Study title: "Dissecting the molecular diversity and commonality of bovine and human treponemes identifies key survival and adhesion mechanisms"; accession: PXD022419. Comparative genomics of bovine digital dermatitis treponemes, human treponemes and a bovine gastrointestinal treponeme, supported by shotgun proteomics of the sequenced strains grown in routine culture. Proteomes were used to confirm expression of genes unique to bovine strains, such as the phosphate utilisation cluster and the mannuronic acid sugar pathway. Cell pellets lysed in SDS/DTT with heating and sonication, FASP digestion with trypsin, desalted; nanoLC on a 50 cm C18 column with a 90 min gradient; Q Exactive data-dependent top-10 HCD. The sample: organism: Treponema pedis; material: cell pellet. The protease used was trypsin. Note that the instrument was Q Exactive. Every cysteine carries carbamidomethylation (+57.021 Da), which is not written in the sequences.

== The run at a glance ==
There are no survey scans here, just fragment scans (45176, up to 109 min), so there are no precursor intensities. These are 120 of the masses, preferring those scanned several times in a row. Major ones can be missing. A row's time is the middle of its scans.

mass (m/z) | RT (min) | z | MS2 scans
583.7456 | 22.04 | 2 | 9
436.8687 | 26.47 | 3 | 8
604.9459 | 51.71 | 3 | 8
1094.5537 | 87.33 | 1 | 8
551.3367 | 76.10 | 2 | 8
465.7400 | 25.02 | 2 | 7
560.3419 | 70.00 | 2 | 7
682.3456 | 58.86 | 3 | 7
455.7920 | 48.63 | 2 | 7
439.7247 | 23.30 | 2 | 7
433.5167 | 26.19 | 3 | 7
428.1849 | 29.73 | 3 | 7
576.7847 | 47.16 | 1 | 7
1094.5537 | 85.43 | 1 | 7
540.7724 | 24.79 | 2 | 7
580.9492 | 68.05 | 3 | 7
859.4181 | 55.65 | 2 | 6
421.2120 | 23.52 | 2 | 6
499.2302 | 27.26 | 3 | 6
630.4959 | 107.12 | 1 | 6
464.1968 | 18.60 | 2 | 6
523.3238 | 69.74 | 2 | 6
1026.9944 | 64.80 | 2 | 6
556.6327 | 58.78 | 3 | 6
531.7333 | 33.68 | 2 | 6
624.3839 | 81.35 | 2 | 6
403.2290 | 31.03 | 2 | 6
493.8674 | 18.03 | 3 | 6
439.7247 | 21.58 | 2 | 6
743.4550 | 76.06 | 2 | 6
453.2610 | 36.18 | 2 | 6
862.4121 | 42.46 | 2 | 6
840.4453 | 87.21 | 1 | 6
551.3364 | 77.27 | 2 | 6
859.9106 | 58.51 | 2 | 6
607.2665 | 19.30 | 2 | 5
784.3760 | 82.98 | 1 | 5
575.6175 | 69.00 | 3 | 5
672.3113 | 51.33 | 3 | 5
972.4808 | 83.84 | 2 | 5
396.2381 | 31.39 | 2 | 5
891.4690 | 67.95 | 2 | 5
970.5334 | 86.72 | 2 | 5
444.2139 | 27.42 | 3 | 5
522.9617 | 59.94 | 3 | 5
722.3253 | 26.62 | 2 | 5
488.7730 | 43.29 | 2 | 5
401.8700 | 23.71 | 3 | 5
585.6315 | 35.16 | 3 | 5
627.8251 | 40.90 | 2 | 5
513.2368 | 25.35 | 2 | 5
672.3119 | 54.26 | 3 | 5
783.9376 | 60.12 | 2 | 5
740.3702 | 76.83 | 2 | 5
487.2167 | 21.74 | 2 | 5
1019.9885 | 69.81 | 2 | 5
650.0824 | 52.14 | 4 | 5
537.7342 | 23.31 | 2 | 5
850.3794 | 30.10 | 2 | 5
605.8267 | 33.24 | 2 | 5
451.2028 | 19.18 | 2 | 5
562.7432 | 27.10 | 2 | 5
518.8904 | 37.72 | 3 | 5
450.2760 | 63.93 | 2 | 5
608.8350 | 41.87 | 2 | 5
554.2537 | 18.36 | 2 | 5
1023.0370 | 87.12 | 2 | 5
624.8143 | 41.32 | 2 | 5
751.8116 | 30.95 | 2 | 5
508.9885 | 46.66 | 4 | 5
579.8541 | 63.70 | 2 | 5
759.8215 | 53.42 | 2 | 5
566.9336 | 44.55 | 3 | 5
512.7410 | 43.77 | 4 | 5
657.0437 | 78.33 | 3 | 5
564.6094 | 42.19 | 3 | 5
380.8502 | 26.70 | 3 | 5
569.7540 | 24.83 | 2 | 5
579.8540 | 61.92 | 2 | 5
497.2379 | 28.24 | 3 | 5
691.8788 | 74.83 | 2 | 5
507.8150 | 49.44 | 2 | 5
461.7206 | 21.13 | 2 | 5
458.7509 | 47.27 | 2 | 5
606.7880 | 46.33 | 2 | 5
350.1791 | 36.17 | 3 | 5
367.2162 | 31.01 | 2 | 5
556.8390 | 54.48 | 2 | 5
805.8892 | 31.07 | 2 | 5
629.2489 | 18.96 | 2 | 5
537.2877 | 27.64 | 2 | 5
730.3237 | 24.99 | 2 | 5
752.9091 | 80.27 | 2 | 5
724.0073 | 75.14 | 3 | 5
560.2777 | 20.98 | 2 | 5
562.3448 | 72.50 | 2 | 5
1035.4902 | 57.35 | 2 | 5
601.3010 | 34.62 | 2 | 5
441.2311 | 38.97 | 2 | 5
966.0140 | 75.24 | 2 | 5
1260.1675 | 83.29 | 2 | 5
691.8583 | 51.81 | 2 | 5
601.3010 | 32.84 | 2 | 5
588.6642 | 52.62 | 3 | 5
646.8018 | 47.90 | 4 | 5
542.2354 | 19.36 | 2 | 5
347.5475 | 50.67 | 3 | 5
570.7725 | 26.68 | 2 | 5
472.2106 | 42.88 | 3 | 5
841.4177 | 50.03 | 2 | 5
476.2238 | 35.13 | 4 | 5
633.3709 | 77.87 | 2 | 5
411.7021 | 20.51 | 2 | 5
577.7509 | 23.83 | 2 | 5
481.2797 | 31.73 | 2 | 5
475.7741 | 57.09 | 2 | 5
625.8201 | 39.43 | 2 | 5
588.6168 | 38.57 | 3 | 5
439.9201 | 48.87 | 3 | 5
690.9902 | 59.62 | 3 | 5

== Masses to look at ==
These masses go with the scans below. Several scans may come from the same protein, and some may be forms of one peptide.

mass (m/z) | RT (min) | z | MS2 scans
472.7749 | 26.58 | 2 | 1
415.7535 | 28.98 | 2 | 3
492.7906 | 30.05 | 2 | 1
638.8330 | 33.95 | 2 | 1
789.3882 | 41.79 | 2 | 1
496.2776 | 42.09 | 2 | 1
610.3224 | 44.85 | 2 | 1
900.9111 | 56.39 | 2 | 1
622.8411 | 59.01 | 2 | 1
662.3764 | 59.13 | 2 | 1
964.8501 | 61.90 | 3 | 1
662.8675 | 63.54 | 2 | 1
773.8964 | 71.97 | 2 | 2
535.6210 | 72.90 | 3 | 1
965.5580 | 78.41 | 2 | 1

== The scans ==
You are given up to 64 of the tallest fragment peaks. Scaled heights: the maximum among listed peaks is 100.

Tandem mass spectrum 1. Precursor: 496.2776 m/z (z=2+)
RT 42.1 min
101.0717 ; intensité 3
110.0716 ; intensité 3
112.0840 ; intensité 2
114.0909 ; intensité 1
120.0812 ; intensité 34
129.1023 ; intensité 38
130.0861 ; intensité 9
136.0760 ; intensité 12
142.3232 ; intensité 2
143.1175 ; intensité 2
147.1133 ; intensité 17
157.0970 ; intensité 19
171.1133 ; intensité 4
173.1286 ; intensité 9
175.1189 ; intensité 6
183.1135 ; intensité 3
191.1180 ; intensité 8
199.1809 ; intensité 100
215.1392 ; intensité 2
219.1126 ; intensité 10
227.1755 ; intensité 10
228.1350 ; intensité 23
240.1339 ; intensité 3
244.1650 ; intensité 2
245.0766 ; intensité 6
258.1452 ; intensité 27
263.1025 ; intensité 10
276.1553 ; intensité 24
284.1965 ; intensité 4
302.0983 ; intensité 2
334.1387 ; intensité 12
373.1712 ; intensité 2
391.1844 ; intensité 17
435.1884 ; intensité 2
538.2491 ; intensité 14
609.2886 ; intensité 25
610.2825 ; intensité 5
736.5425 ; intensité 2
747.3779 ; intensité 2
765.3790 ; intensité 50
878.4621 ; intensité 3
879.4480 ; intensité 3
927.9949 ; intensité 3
Assigned peaks: 147.11 is y1 +K, 276.16 is y2 +E, 391.18 is y3 +D, 538.25 is y4 +F, 609.29 is y5 +A, 765.38 is y7 +GV, 878.46 is y8 +I, 227.18 is b2 +LI, 284.20 is b3 +G, 129.10 is y1-H2O, 130.09 is y1-NH3, 258.15 is y2-H2O, 373.17 is y3-H2O, 199.18 is a2, 143.12 is int IG-CO, 157.10 is int GV, 171.11 is int IG, 191.12 is int AF-CO, 219.11 is int AF, 228.14 is int GVA, 245.08 is int DE, 263.10 is int FD, 334.14 is int AFD, 120.08 is imm(F)
Sequences that fit:
  LIGVAFDEK: 99%

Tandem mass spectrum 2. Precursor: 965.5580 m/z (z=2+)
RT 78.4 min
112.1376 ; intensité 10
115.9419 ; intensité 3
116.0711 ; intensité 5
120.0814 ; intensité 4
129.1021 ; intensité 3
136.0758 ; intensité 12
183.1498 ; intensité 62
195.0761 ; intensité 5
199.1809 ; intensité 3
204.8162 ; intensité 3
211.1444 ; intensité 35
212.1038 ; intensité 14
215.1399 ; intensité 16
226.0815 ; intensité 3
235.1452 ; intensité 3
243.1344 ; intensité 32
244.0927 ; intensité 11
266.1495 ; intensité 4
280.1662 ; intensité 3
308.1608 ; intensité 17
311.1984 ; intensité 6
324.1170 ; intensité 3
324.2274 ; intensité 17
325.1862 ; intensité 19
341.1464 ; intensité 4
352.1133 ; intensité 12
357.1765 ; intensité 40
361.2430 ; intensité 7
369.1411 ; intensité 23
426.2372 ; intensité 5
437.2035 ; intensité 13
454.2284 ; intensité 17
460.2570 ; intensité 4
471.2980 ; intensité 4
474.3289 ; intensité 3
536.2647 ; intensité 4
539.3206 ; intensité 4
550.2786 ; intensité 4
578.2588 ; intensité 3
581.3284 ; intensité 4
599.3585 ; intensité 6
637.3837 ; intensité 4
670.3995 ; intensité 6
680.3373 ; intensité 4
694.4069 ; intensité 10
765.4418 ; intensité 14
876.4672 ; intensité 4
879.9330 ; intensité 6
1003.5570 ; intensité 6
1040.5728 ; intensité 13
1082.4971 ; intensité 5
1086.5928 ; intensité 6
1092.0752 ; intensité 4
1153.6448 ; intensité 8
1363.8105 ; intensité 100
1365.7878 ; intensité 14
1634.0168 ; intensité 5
Assigned peaks: 361.24 is y3 +TLK, 474.33 is y4 +L, 637.38 is y5 +Y, 694.41 is y6 +G, 765.44 is y7 +A, 1040.57 is y9 +FQ, 1153.64 is y10 +L, 1363.81 is y12 +PI, 243.13 is b2 +LE, 357.18 is b3 +N, 454.23 is b4 +P, 129.10 is y1-H2O, 876.47 is y8-NH3, 437.20 is b4-NH3, 550.28 is b5-NH3, 215.14 is a2, 183.15 is int PI-CO, 211.14 is int PI, 212.10 is int NP, 226.08 is int EN-H2O, 244.09 is int EN, 324.23 is int IPI, 325.19 is int NPI, 341.15 is int ENP, 460.26 is int LFQA, 471.30 is int PILF, 120.08 is imm(F), 136.08 is imm(Y)
Sequences that fit:
  LENPIPILFQAGYLTLK: 99%

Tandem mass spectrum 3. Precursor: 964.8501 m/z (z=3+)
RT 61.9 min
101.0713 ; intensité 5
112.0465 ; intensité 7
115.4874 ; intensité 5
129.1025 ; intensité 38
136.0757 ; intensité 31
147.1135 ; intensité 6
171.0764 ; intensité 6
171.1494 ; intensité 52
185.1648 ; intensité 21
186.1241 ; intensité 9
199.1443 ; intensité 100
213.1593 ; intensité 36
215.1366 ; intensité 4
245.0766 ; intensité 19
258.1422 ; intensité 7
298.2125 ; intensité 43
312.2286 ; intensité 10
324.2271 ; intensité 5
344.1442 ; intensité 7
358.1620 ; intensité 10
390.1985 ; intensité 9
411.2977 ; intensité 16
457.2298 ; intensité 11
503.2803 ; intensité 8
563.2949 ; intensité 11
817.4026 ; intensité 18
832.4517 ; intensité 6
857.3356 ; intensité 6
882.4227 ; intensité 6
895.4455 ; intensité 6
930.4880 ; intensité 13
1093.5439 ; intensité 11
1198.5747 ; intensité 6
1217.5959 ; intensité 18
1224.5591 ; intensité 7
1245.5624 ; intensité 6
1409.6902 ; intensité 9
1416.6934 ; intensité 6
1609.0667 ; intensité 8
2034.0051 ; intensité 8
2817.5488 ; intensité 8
Assigned peaks: 147.11 is y1 +K, 390.20 is y3 +NE, 503.28 is y4 +L, 817.40 is y7 +NAE, 930.49 is y8 +I, 1093.54 is y9 +Y, 1409.69 is y12 +STQ, 199.14 is b2 +VV, 298.21 is b3 +V, 411.30 is b4 +L, 129.10 is y1-H2O, 258.14 is y2-H2O, 457.23 is y8-NH3^2+, 171.15 is a2, 185.16 is int VL-CO, 213.16 is int VL, 245.08 is int DE, 312.23 is int VVL, 324.23 is int PLL, 344.14 is int VDE, 101.07 is imm(Q), 136.08 is imm(Y)
Sequences that fit:
  VVVLVDEYDKPLLSTQYINAELNEK: 90%

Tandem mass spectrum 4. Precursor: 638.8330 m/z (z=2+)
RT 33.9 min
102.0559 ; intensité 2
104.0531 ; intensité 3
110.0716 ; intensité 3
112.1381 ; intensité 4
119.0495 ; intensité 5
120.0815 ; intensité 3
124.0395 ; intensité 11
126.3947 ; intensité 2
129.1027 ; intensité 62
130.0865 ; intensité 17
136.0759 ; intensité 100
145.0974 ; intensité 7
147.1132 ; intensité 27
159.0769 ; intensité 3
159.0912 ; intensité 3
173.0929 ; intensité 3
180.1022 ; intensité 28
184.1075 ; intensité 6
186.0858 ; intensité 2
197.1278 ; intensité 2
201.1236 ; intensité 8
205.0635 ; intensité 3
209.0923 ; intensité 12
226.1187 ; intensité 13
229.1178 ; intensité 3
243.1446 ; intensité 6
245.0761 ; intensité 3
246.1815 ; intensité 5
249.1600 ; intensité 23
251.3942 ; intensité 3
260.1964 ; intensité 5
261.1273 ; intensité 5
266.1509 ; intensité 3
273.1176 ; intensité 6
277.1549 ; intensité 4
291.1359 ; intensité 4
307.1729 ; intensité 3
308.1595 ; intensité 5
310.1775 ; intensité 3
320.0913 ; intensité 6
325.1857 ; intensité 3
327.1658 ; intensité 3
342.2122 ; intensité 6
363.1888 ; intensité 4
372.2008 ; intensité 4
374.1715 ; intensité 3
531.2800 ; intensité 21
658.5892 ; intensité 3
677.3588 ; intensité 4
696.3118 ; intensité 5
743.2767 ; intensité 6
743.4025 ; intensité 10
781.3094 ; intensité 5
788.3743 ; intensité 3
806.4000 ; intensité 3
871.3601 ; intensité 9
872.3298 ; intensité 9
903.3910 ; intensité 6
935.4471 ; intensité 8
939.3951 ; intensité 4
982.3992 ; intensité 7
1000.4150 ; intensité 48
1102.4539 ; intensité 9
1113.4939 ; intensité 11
Assigned peaks: 147.11 is y1 +K, 260.20 is y2 +L, 677.36 is y6, 806.40 is y7 +E, 935.45 is y8 +E, 243.14 is b2 +NK, 342.21 is b3 +V, 129.10 is y1-H2O, 130.09 is y1-NH3, 226.12 is b2-NH3, 325.19 is b3-NH3, 102.06 is imm(E), 104.05 is imm(M)
Sequences that fit:
  NKVEETANMLK: 99%

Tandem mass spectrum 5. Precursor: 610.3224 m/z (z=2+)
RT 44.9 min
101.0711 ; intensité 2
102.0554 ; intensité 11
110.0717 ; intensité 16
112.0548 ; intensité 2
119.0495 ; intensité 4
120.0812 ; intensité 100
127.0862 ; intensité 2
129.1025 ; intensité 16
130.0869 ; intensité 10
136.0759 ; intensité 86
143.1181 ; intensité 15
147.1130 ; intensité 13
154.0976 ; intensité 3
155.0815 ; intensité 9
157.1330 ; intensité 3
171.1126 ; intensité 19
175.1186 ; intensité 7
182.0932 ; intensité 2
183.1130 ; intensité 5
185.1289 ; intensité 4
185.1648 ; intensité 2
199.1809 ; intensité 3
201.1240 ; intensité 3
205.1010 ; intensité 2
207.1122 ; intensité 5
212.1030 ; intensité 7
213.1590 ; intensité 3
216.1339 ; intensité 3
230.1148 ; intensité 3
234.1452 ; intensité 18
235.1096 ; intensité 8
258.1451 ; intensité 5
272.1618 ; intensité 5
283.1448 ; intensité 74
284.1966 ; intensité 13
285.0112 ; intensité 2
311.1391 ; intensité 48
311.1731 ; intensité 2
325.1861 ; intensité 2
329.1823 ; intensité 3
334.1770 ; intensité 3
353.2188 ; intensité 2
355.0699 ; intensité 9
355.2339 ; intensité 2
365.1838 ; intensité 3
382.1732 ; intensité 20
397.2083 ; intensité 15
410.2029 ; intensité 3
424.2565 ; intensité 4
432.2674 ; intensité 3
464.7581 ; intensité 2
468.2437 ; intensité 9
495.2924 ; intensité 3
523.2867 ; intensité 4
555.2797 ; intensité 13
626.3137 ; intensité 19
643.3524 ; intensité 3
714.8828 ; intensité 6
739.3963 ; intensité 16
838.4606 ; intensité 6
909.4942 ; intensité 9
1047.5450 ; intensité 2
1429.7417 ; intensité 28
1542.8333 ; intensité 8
Assigned peaks: 147.11 is y1 +K, 234.15 is y2 +S, 397.21 is y3 +Y, 468.24 is y4 +A, 555.28 is y5 +S, 626.31 is y6 +A, 739.40 is y7 +I, 838.46 is y8 +V, 909.49 is y9 +A, 311.14 is b2 +FY, 382.17 is b3 +A, 129.10 is y1-H2O, 130.09 is y1-NH3, 216.13 is y2-H2O, 283.14 is a2, 143.12 is int AV-CO, 157.13 is int IA-CO, 171.11 is int AV, 185.13 is int IA, 185.16 is int VI-CO, 207.11 is int YA-CO, 212.10 is int ASA-H2O, 213.16 is int VI, 230.11 is int ASA, 235.11 is int YA, 272.16 is int IAS, 284.20 is int AVI, 334.18 is int YAV, 355.23 is int AVIA, 120.08 is imm(F), 136.08 is imm(Y)
Sequences that fit:
  FYAVIASAYSK: 99%

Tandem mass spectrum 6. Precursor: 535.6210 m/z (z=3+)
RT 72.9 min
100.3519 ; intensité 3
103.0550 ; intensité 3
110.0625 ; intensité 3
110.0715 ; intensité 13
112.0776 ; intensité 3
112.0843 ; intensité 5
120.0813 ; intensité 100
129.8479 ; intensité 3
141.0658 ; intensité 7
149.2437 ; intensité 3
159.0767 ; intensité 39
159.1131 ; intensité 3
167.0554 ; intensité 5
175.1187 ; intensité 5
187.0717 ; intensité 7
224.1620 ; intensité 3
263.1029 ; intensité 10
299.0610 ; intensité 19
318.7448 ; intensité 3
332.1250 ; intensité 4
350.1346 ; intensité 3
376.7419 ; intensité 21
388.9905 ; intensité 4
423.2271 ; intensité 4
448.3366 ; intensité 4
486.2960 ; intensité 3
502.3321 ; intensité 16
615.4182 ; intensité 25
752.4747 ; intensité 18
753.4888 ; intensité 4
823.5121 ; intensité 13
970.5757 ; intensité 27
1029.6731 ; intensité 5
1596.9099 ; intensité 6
Assigned peaks: 175.12 is y1 +R, 502.33 is y4 +LLT, 615.42 is y5 +L, 752.47 is y6 +H, 376.74 is y6^2+, 823.51 is y7 +A, 970.58 is y8 +F, 187.07 is b2 +DA, 159.08 is a2, 263.10 is int FD, 332.13 is int FDS-H2O, 350.13 is int FDS, 110.07 is imm(H), 120.08 is imm(F)
Sequences that fit:
  DAFDSVFAHLLLTR: 99%

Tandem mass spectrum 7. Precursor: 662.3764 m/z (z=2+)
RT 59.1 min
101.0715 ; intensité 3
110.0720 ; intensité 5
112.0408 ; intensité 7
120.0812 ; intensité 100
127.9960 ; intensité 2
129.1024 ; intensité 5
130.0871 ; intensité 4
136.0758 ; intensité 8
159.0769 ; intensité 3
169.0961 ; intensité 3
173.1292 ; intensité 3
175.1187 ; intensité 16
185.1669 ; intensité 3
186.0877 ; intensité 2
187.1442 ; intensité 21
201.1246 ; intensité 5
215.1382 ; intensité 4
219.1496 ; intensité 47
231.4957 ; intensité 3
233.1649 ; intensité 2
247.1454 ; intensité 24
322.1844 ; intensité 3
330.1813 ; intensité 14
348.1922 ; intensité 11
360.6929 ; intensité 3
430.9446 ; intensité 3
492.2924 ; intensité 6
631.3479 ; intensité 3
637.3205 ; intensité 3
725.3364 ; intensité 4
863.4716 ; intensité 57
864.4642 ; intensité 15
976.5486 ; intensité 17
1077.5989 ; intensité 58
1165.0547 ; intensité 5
Assigned peaks: 175.12 is y1 +R, 322.18 is y2 +F, 492.29 is y4 +GL, 863.47 is y8, 976.55 is y9 +I, 1077.60 is y10 +T, 247.15 is b2 +FV, 348.19 is b3 +T, 330.18 is b3-H2O, 219.15 is a2, 173.13 is int VT-CO, 187.14 is int TI-CO, 201.12 is int VT, 215.14 is int TI, 120.08 is imm(F)
Sequences that fit:
  FVTISNGIGLFR: 99%

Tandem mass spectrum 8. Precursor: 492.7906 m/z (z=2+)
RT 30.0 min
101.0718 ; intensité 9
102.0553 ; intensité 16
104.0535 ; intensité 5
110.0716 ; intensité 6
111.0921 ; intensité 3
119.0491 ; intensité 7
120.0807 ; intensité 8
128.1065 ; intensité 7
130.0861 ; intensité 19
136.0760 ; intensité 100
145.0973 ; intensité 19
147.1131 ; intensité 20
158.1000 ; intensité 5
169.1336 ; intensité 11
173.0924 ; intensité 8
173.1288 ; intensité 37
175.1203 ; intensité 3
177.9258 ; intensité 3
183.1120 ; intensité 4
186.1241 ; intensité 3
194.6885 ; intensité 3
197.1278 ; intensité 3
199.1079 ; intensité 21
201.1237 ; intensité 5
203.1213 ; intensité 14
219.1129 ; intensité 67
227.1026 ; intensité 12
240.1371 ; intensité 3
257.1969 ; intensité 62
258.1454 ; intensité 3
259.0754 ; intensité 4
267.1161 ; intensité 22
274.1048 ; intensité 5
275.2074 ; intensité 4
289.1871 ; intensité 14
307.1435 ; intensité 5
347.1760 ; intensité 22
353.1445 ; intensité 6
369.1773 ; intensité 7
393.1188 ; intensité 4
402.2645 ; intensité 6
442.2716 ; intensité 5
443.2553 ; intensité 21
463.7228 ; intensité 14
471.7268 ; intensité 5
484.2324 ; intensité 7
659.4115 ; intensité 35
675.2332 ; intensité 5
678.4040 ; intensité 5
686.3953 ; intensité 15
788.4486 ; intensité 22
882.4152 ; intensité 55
Assigned peaks: 147.11 is y1 +K, 289.19 is y3 +AA, 402.26 is y4 +I, 659.41 is y7 +GSI, 788.45 is y8 +E, 443.26 is y9^2+ +P, 197.13 is b2 +VP, 130.09 is y1-NH3, 201.12 is y2-NH3, 169.13 is a2, 258.15 is int GSI, 274.10 is int EGS, 102.06 is imm(E)
Sequences that fit:
  VPEGSIIAAK: 90%

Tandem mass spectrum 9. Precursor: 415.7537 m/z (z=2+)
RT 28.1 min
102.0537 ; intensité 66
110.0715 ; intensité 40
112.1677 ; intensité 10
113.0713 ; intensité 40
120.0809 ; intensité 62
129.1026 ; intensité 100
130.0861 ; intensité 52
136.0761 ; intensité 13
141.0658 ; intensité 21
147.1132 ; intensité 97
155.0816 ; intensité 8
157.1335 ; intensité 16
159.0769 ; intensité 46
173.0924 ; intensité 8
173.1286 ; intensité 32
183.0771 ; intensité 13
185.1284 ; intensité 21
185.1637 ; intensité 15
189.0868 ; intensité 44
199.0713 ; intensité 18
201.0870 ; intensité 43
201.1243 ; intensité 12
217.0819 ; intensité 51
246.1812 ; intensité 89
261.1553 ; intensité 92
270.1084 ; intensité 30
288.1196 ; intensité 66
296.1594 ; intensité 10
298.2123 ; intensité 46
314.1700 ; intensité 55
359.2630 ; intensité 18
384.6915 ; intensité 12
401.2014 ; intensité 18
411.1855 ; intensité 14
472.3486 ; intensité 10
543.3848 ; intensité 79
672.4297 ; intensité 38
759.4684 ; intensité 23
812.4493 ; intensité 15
Assigned peaks: 147.11 is y1 +K, 246.18 is y2 +V, 359.26 is y3 +L, 472.35 is y4 +L, 543.38 is y5 +A, 672.43 is y6 +E, 759.47 is y7 +S, 159.08 is b2 +AS, 288.12 is b3 +E, 129.10 is y1-H2O, 130.09 is y1-NH3, 141.07 is b2-H2O, 270.11 is b3-H2O, 296.16 is int EAL-H2O, 298.21 is int ALL, 314.17 is int EAL, 401.20 is int SEAL, 102.05 is imm(E)
Sequences that fit:
  ASEALLVK: 99%

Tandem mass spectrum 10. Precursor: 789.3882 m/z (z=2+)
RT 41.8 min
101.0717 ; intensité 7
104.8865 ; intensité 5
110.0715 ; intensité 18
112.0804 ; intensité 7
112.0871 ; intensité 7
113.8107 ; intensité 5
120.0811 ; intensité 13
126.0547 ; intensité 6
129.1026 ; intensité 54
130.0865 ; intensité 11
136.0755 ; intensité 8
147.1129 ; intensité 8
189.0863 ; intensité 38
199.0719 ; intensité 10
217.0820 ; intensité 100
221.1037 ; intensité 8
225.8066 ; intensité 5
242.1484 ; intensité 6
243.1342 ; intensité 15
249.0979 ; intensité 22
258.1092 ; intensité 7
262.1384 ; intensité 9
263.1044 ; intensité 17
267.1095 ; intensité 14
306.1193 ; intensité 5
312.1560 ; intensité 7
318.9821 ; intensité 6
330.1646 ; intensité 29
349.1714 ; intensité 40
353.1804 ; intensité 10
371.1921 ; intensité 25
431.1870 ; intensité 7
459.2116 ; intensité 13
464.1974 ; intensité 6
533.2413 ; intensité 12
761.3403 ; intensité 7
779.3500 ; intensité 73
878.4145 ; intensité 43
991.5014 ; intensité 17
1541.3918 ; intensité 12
Assigned peaks: 147.11 is y1 +K, 262.14 is y2 +D, 349.17 is y3 +S, 779.35 is y7, 878.41 is y8 +V, 991.50 is y9 +L, 217.08 is b2 +SE, 330.16 is b3 +L, 459.21 is b4 +E, 129.10 is y1-H2O, 130.09 is y1-NH3, 761.34 is y7-H2O, 199.07 is b2-H2O, 312.16 is b3-H2O, 189.09 is a2, 242.15 is int QL, 243.13 is int EL, 258.11 is int EQ, 353.18 is int LEQ-H2O, 371.19 is int LEQ, 431.19 is int SNTQ, 101.07 is imm(Q)
Sequences that fit:
  SELEQLVSNTQSDK: 99%

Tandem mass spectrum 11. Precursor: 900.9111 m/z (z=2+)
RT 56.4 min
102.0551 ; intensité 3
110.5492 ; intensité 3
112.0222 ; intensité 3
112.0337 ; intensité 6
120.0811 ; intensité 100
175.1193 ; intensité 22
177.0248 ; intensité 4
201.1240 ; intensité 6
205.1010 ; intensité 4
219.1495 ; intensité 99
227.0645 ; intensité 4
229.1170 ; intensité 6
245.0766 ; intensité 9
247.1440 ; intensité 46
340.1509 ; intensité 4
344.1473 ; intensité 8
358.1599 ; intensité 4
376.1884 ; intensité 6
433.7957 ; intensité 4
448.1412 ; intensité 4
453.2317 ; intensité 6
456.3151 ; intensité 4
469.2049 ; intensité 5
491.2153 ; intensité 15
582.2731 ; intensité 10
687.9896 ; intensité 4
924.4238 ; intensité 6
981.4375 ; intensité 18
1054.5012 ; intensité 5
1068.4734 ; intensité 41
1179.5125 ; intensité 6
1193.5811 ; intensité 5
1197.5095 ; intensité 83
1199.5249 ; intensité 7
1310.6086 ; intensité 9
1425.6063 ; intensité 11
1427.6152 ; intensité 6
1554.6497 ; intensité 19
Assigned peaks: 175.12 is y1 +R, 453.23 is y3 +FM, 582.27 is y4 +E, 924.42 is y7 +NVE, 981.44 is y8 +G, 1068.47 is y9 +S, 1197.51 is y10 +E, 1310.61 is y11 +I, 1425.61 is y12 +D, 1554.65 is y13 +E, 247.14 is b2 +FV, 376.19 is b3 +E, 491.22 is b4 +D, 1179.51 is y10-H2O, 219.15 is a2, 201.12 is int VE-CO, 227.06 is int ED-H2O, 229.12 is int VE, 245.08 is int ED, 340.15 is int EDI-H2O, 344.15 is int VED, 358.16 is int EDI, 102.06 is imm(E), 120.08 is imm(F)
Sequences that fit:
  FVEDIESGNVEEFMR: 99%

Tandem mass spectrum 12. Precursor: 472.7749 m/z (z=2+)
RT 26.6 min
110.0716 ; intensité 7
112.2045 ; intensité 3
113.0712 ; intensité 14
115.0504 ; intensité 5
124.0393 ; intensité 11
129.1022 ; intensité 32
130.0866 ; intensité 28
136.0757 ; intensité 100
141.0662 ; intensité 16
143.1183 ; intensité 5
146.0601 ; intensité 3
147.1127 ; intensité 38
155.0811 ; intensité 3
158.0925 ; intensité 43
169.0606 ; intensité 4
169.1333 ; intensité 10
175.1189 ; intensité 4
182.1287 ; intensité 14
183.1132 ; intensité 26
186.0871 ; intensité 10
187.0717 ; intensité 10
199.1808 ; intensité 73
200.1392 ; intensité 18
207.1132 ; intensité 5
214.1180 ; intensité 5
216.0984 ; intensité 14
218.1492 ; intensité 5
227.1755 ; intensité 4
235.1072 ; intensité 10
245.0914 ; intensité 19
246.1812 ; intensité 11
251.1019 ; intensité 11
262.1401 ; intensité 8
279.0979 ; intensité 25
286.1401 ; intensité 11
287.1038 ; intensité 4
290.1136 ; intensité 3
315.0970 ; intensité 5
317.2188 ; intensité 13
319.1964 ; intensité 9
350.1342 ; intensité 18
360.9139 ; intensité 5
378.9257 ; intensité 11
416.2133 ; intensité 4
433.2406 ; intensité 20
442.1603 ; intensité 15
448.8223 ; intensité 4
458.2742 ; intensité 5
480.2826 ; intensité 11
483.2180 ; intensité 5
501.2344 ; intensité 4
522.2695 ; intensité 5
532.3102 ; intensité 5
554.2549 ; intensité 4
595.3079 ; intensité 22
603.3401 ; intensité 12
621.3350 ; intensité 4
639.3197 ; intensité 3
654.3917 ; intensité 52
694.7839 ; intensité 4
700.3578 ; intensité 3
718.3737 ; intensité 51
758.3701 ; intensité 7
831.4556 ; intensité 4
Assigned peaks: 147.11 is y1 +K, 218.15 is y2 +A, 319.20 is y3 +T, 433.24 is y4 +N, 532.31 is y5 +V, 603.34 is y6 +A, 718.37 is y7 +D, 831.46 is y8 +I, 227.18 is b2 +LI, 129.10 is y1-H2O, 130.09 is y1-NH3, 200.14 is y2-H2O, 416.21 is y4-NH3, 700.36 is y7-H2O, 199.18 is a2, 286.14 is int DAV
Sequences that fit:
  LIDAVNTAK: 99%
Probable co-eluting peptide: NAYDYAVK [z=2] - 186.09 is b2, 246.18 is y2, 317.22 is y3, 480.28 is y4, 595.31 is y5, 758.37 is y6

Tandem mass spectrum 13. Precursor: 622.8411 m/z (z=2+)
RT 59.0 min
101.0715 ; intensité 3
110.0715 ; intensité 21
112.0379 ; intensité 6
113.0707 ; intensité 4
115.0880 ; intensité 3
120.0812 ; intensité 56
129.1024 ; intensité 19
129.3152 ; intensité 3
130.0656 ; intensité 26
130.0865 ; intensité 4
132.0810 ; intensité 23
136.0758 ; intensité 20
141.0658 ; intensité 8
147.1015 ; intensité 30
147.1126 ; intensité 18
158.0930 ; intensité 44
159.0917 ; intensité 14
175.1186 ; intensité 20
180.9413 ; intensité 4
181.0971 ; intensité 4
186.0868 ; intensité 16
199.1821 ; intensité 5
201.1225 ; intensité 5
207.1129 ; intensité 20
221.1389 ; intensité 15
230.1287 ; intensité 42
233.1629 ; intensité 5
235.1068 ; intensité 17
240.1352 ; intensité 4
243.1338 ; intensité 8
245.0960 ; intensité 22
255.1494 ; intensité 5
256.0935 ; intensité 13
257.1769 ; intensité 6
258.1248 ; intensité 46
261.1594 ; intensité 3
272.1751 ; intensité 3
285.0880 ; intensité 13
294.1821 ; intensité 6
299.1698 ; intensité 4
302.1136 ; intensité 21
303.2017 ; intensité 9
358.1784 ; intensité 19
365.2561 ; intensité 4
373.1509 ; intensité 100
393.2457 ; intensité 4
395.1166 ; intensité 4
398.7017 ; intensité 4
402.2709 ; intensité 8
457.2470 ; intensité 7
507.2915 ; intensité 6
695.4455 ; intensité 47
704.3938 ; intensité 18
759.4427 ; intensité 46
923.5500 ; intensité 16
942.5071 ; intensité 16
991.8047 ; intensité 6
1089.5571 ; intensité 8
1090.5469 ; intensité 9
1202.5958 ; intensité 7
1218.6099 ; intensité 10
Assigned peaks: 147.11 is y1 +K, 303.20 is y3 +GV, 402.27 is y4 +V, 759.44 is y7 +PM(ox)L, 258.12 is b2 +AW, 373.15 is b3 +D, 129.10 is y1-H2O, 130.09 is y1-NH3, 695.45 is y7-CH4SO, 923.55 is y9-CH4SO, 230.13 is a2, 358.18 is int IPM(ox), 457.25 is int PM(ox)LV, 159.09 is imm(W)
Sequences that fit:
  AWDIPM(ox)LVGVK: 99%

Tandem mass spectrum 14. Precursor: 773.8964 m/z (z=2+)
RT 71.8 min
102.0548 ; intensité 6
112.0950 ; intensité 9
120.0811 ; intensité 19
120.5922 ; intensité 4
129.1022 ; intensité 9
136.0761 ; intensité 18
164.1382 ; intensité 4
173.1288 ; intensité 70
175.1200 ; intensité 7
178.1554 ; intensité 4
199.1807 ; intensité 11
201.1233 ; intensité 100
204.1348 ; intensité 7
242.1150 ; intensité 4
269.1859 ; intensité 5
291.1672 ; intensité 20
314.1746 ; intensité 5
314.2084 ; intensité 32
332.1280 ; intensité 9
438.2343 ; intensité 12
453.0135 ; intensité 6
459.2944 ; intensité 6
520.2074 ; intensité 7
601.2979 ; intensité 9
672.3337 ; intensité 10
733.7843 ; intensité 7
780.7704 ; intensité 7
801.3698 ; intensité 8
Assigned peaks: 204.13 is y2 +GK, 291.17 is y3 +S, 438.23 is y4 +F, 601.30 is y5 +Y, 672.33 is y6 +A, 801.37 is y7 +E, 201.12 is b2 +SL, 314.21 is b3 +L, 129.10 is y1-H2O, 173.13 is a2, 332.13 is int MEA, 102.05 is imm(E), 120.08 is imm(F), 136.08 is imm(Y)
Sequences that fit:
  SLLLSTMEAYFSGK: 99%

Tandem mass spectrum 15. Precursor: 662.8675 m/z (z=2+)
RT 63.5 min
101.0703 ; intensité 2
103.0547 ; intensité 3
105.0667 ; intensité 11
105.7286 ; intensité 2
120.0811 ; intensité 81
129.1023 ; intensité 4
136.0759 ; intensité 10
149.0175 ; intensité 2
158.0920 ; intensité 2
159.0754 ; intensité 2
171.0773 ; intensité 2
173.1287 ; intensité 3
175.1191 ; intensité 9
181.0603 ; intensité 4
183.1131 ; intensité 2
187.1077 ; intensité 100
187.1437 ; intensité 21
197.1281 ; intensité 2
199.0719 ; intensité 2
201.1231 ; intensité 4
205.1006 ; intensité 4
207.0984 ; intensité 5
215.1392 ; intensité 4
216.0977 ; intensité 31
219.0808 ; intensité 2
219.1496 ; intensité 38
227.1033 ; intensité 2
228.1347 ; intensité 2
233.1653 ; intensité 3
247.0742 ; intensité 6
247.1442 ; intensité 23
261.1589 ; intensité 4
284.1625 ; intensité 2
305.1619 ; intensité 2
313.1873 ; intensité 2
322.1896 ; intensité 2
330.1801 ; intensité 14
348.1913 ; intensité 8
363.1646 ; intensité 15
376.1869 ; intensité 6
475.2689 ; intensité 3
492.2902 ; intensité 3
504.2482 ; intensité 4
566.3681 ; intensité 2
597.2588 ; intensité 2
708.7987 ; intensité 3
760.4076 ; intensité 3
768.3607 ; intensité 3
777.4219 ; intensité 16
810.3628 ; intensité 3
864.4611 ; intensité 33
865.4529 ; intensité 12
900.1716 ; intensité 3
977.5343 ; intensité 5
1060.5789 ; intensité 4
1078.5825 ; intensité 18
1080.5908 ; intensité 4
Relative to scan 7, this peptide measures about 0.98 Da heavier. The peaks in common include that scan's b2, b3, y1, y2 and y4. Moved by the same mass: scan 7's y8 to 864.46, y9 to 977.53, y10 to 1078.58.
Assigned peaks: 175.12 is y1 +R, 322.19 is y2 +F, 492.29 is y4 +GL, 777.42 is y7 +N(deam)GI, 864.46 is y8 +S, 977.53 is y9 +I, 1078.58 is y10 +T, 247.14 is b2 +FV, 348.19 is b3 +T, 158.09 is y1-NH3, 305.16 is y2-NH3, 475.27 is y4-NH3, 760.41 is y7-NH3, 1060.58 is y10-H2O, 330.18 is b3-H2O, 219.15 is a2, 173.13 is int VT-CO, 183.11 is int VT-H2O, 187.14 is int TI-CO, 197.13 is int TI-H2O, 201.12 is int VT, 215.14 is int TI, 228.13 is int GIG, 233.17 is int LF-CO, 261.16 is int LF, 120.08 is imm(F)
Sequences that fit:
  FVTISN(deam)GIGLFR: 95%

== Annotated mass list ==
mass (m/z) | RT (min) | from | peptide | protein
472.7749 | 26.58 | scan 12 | LIDAVNTAK | ptsI
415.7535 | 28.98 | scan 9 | ASEALLVK | ptsI
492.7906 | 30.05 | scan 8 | VPEGSIIAAK | ptsI
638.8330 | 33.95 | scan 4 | NKVEETANMLK | ptsI
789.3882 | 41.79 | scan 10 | SELEQLVSNTQSDK | ptsI
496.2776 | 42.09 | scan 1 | LIGVAFDEK | AAA-ATPase-like domain-containing protein (S5ZXF9)
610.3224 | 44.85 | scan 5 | FYAVIASAYSK | AAA-ATPase-like domain-containing protein (S5ZXF9)
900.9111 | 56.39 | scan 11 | FVEDIESGNVEEFMR | AAA-ATPase-like domain-containing protein (S5ZXF9)
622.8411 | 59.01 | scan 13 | AWDIPM(ox)LVGVK | ptsI
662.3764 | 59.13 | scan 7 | FVTISNGIGLFR | ptsI
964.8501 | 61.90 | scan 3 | VVVLVDEYDKPLLSTQYINAELNEK | AAA-ATPase-like domain-containing protein (S5ZXF9)
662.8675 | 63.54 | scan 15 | FVTISN(deam)GIGLFR | ptsI
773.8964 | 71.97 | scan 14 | SLLLSTMEAYFSGK | AAA-ATPase-like domain-containing protein (S5ZXF9)
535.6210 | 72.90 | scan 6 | DAFDSVFAHLLLTR | ptsI
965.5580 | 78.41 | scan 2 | LENPIPILFQAGYLTLK | AAA-ATPase-like domain-containing protein (S5ZXF9)

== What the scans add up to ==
- Scans 1, 2, 3, 5, 11 and 14: 6 peptides of AAA-ATPase-like domain-containing protein (TPE_2713, S5ZXF9, Treponema pedis). These scans cover residues 52-65, 133-143, 148-172, 336-352, 396-410 and 510-518 of its 530 residues.
- Scans 4, 6, 7, 8, 9, 10, 12, 13 and 15: 8 peptides of Phosphoenolpyruvate-protein phosphotransferase (ptsI, S5ZX53, Treponema pedis). These scans cover residues 46-68, 107-117, 133-146, 156-165, 169-176, 200-210 and 294-305 of its 584 residues.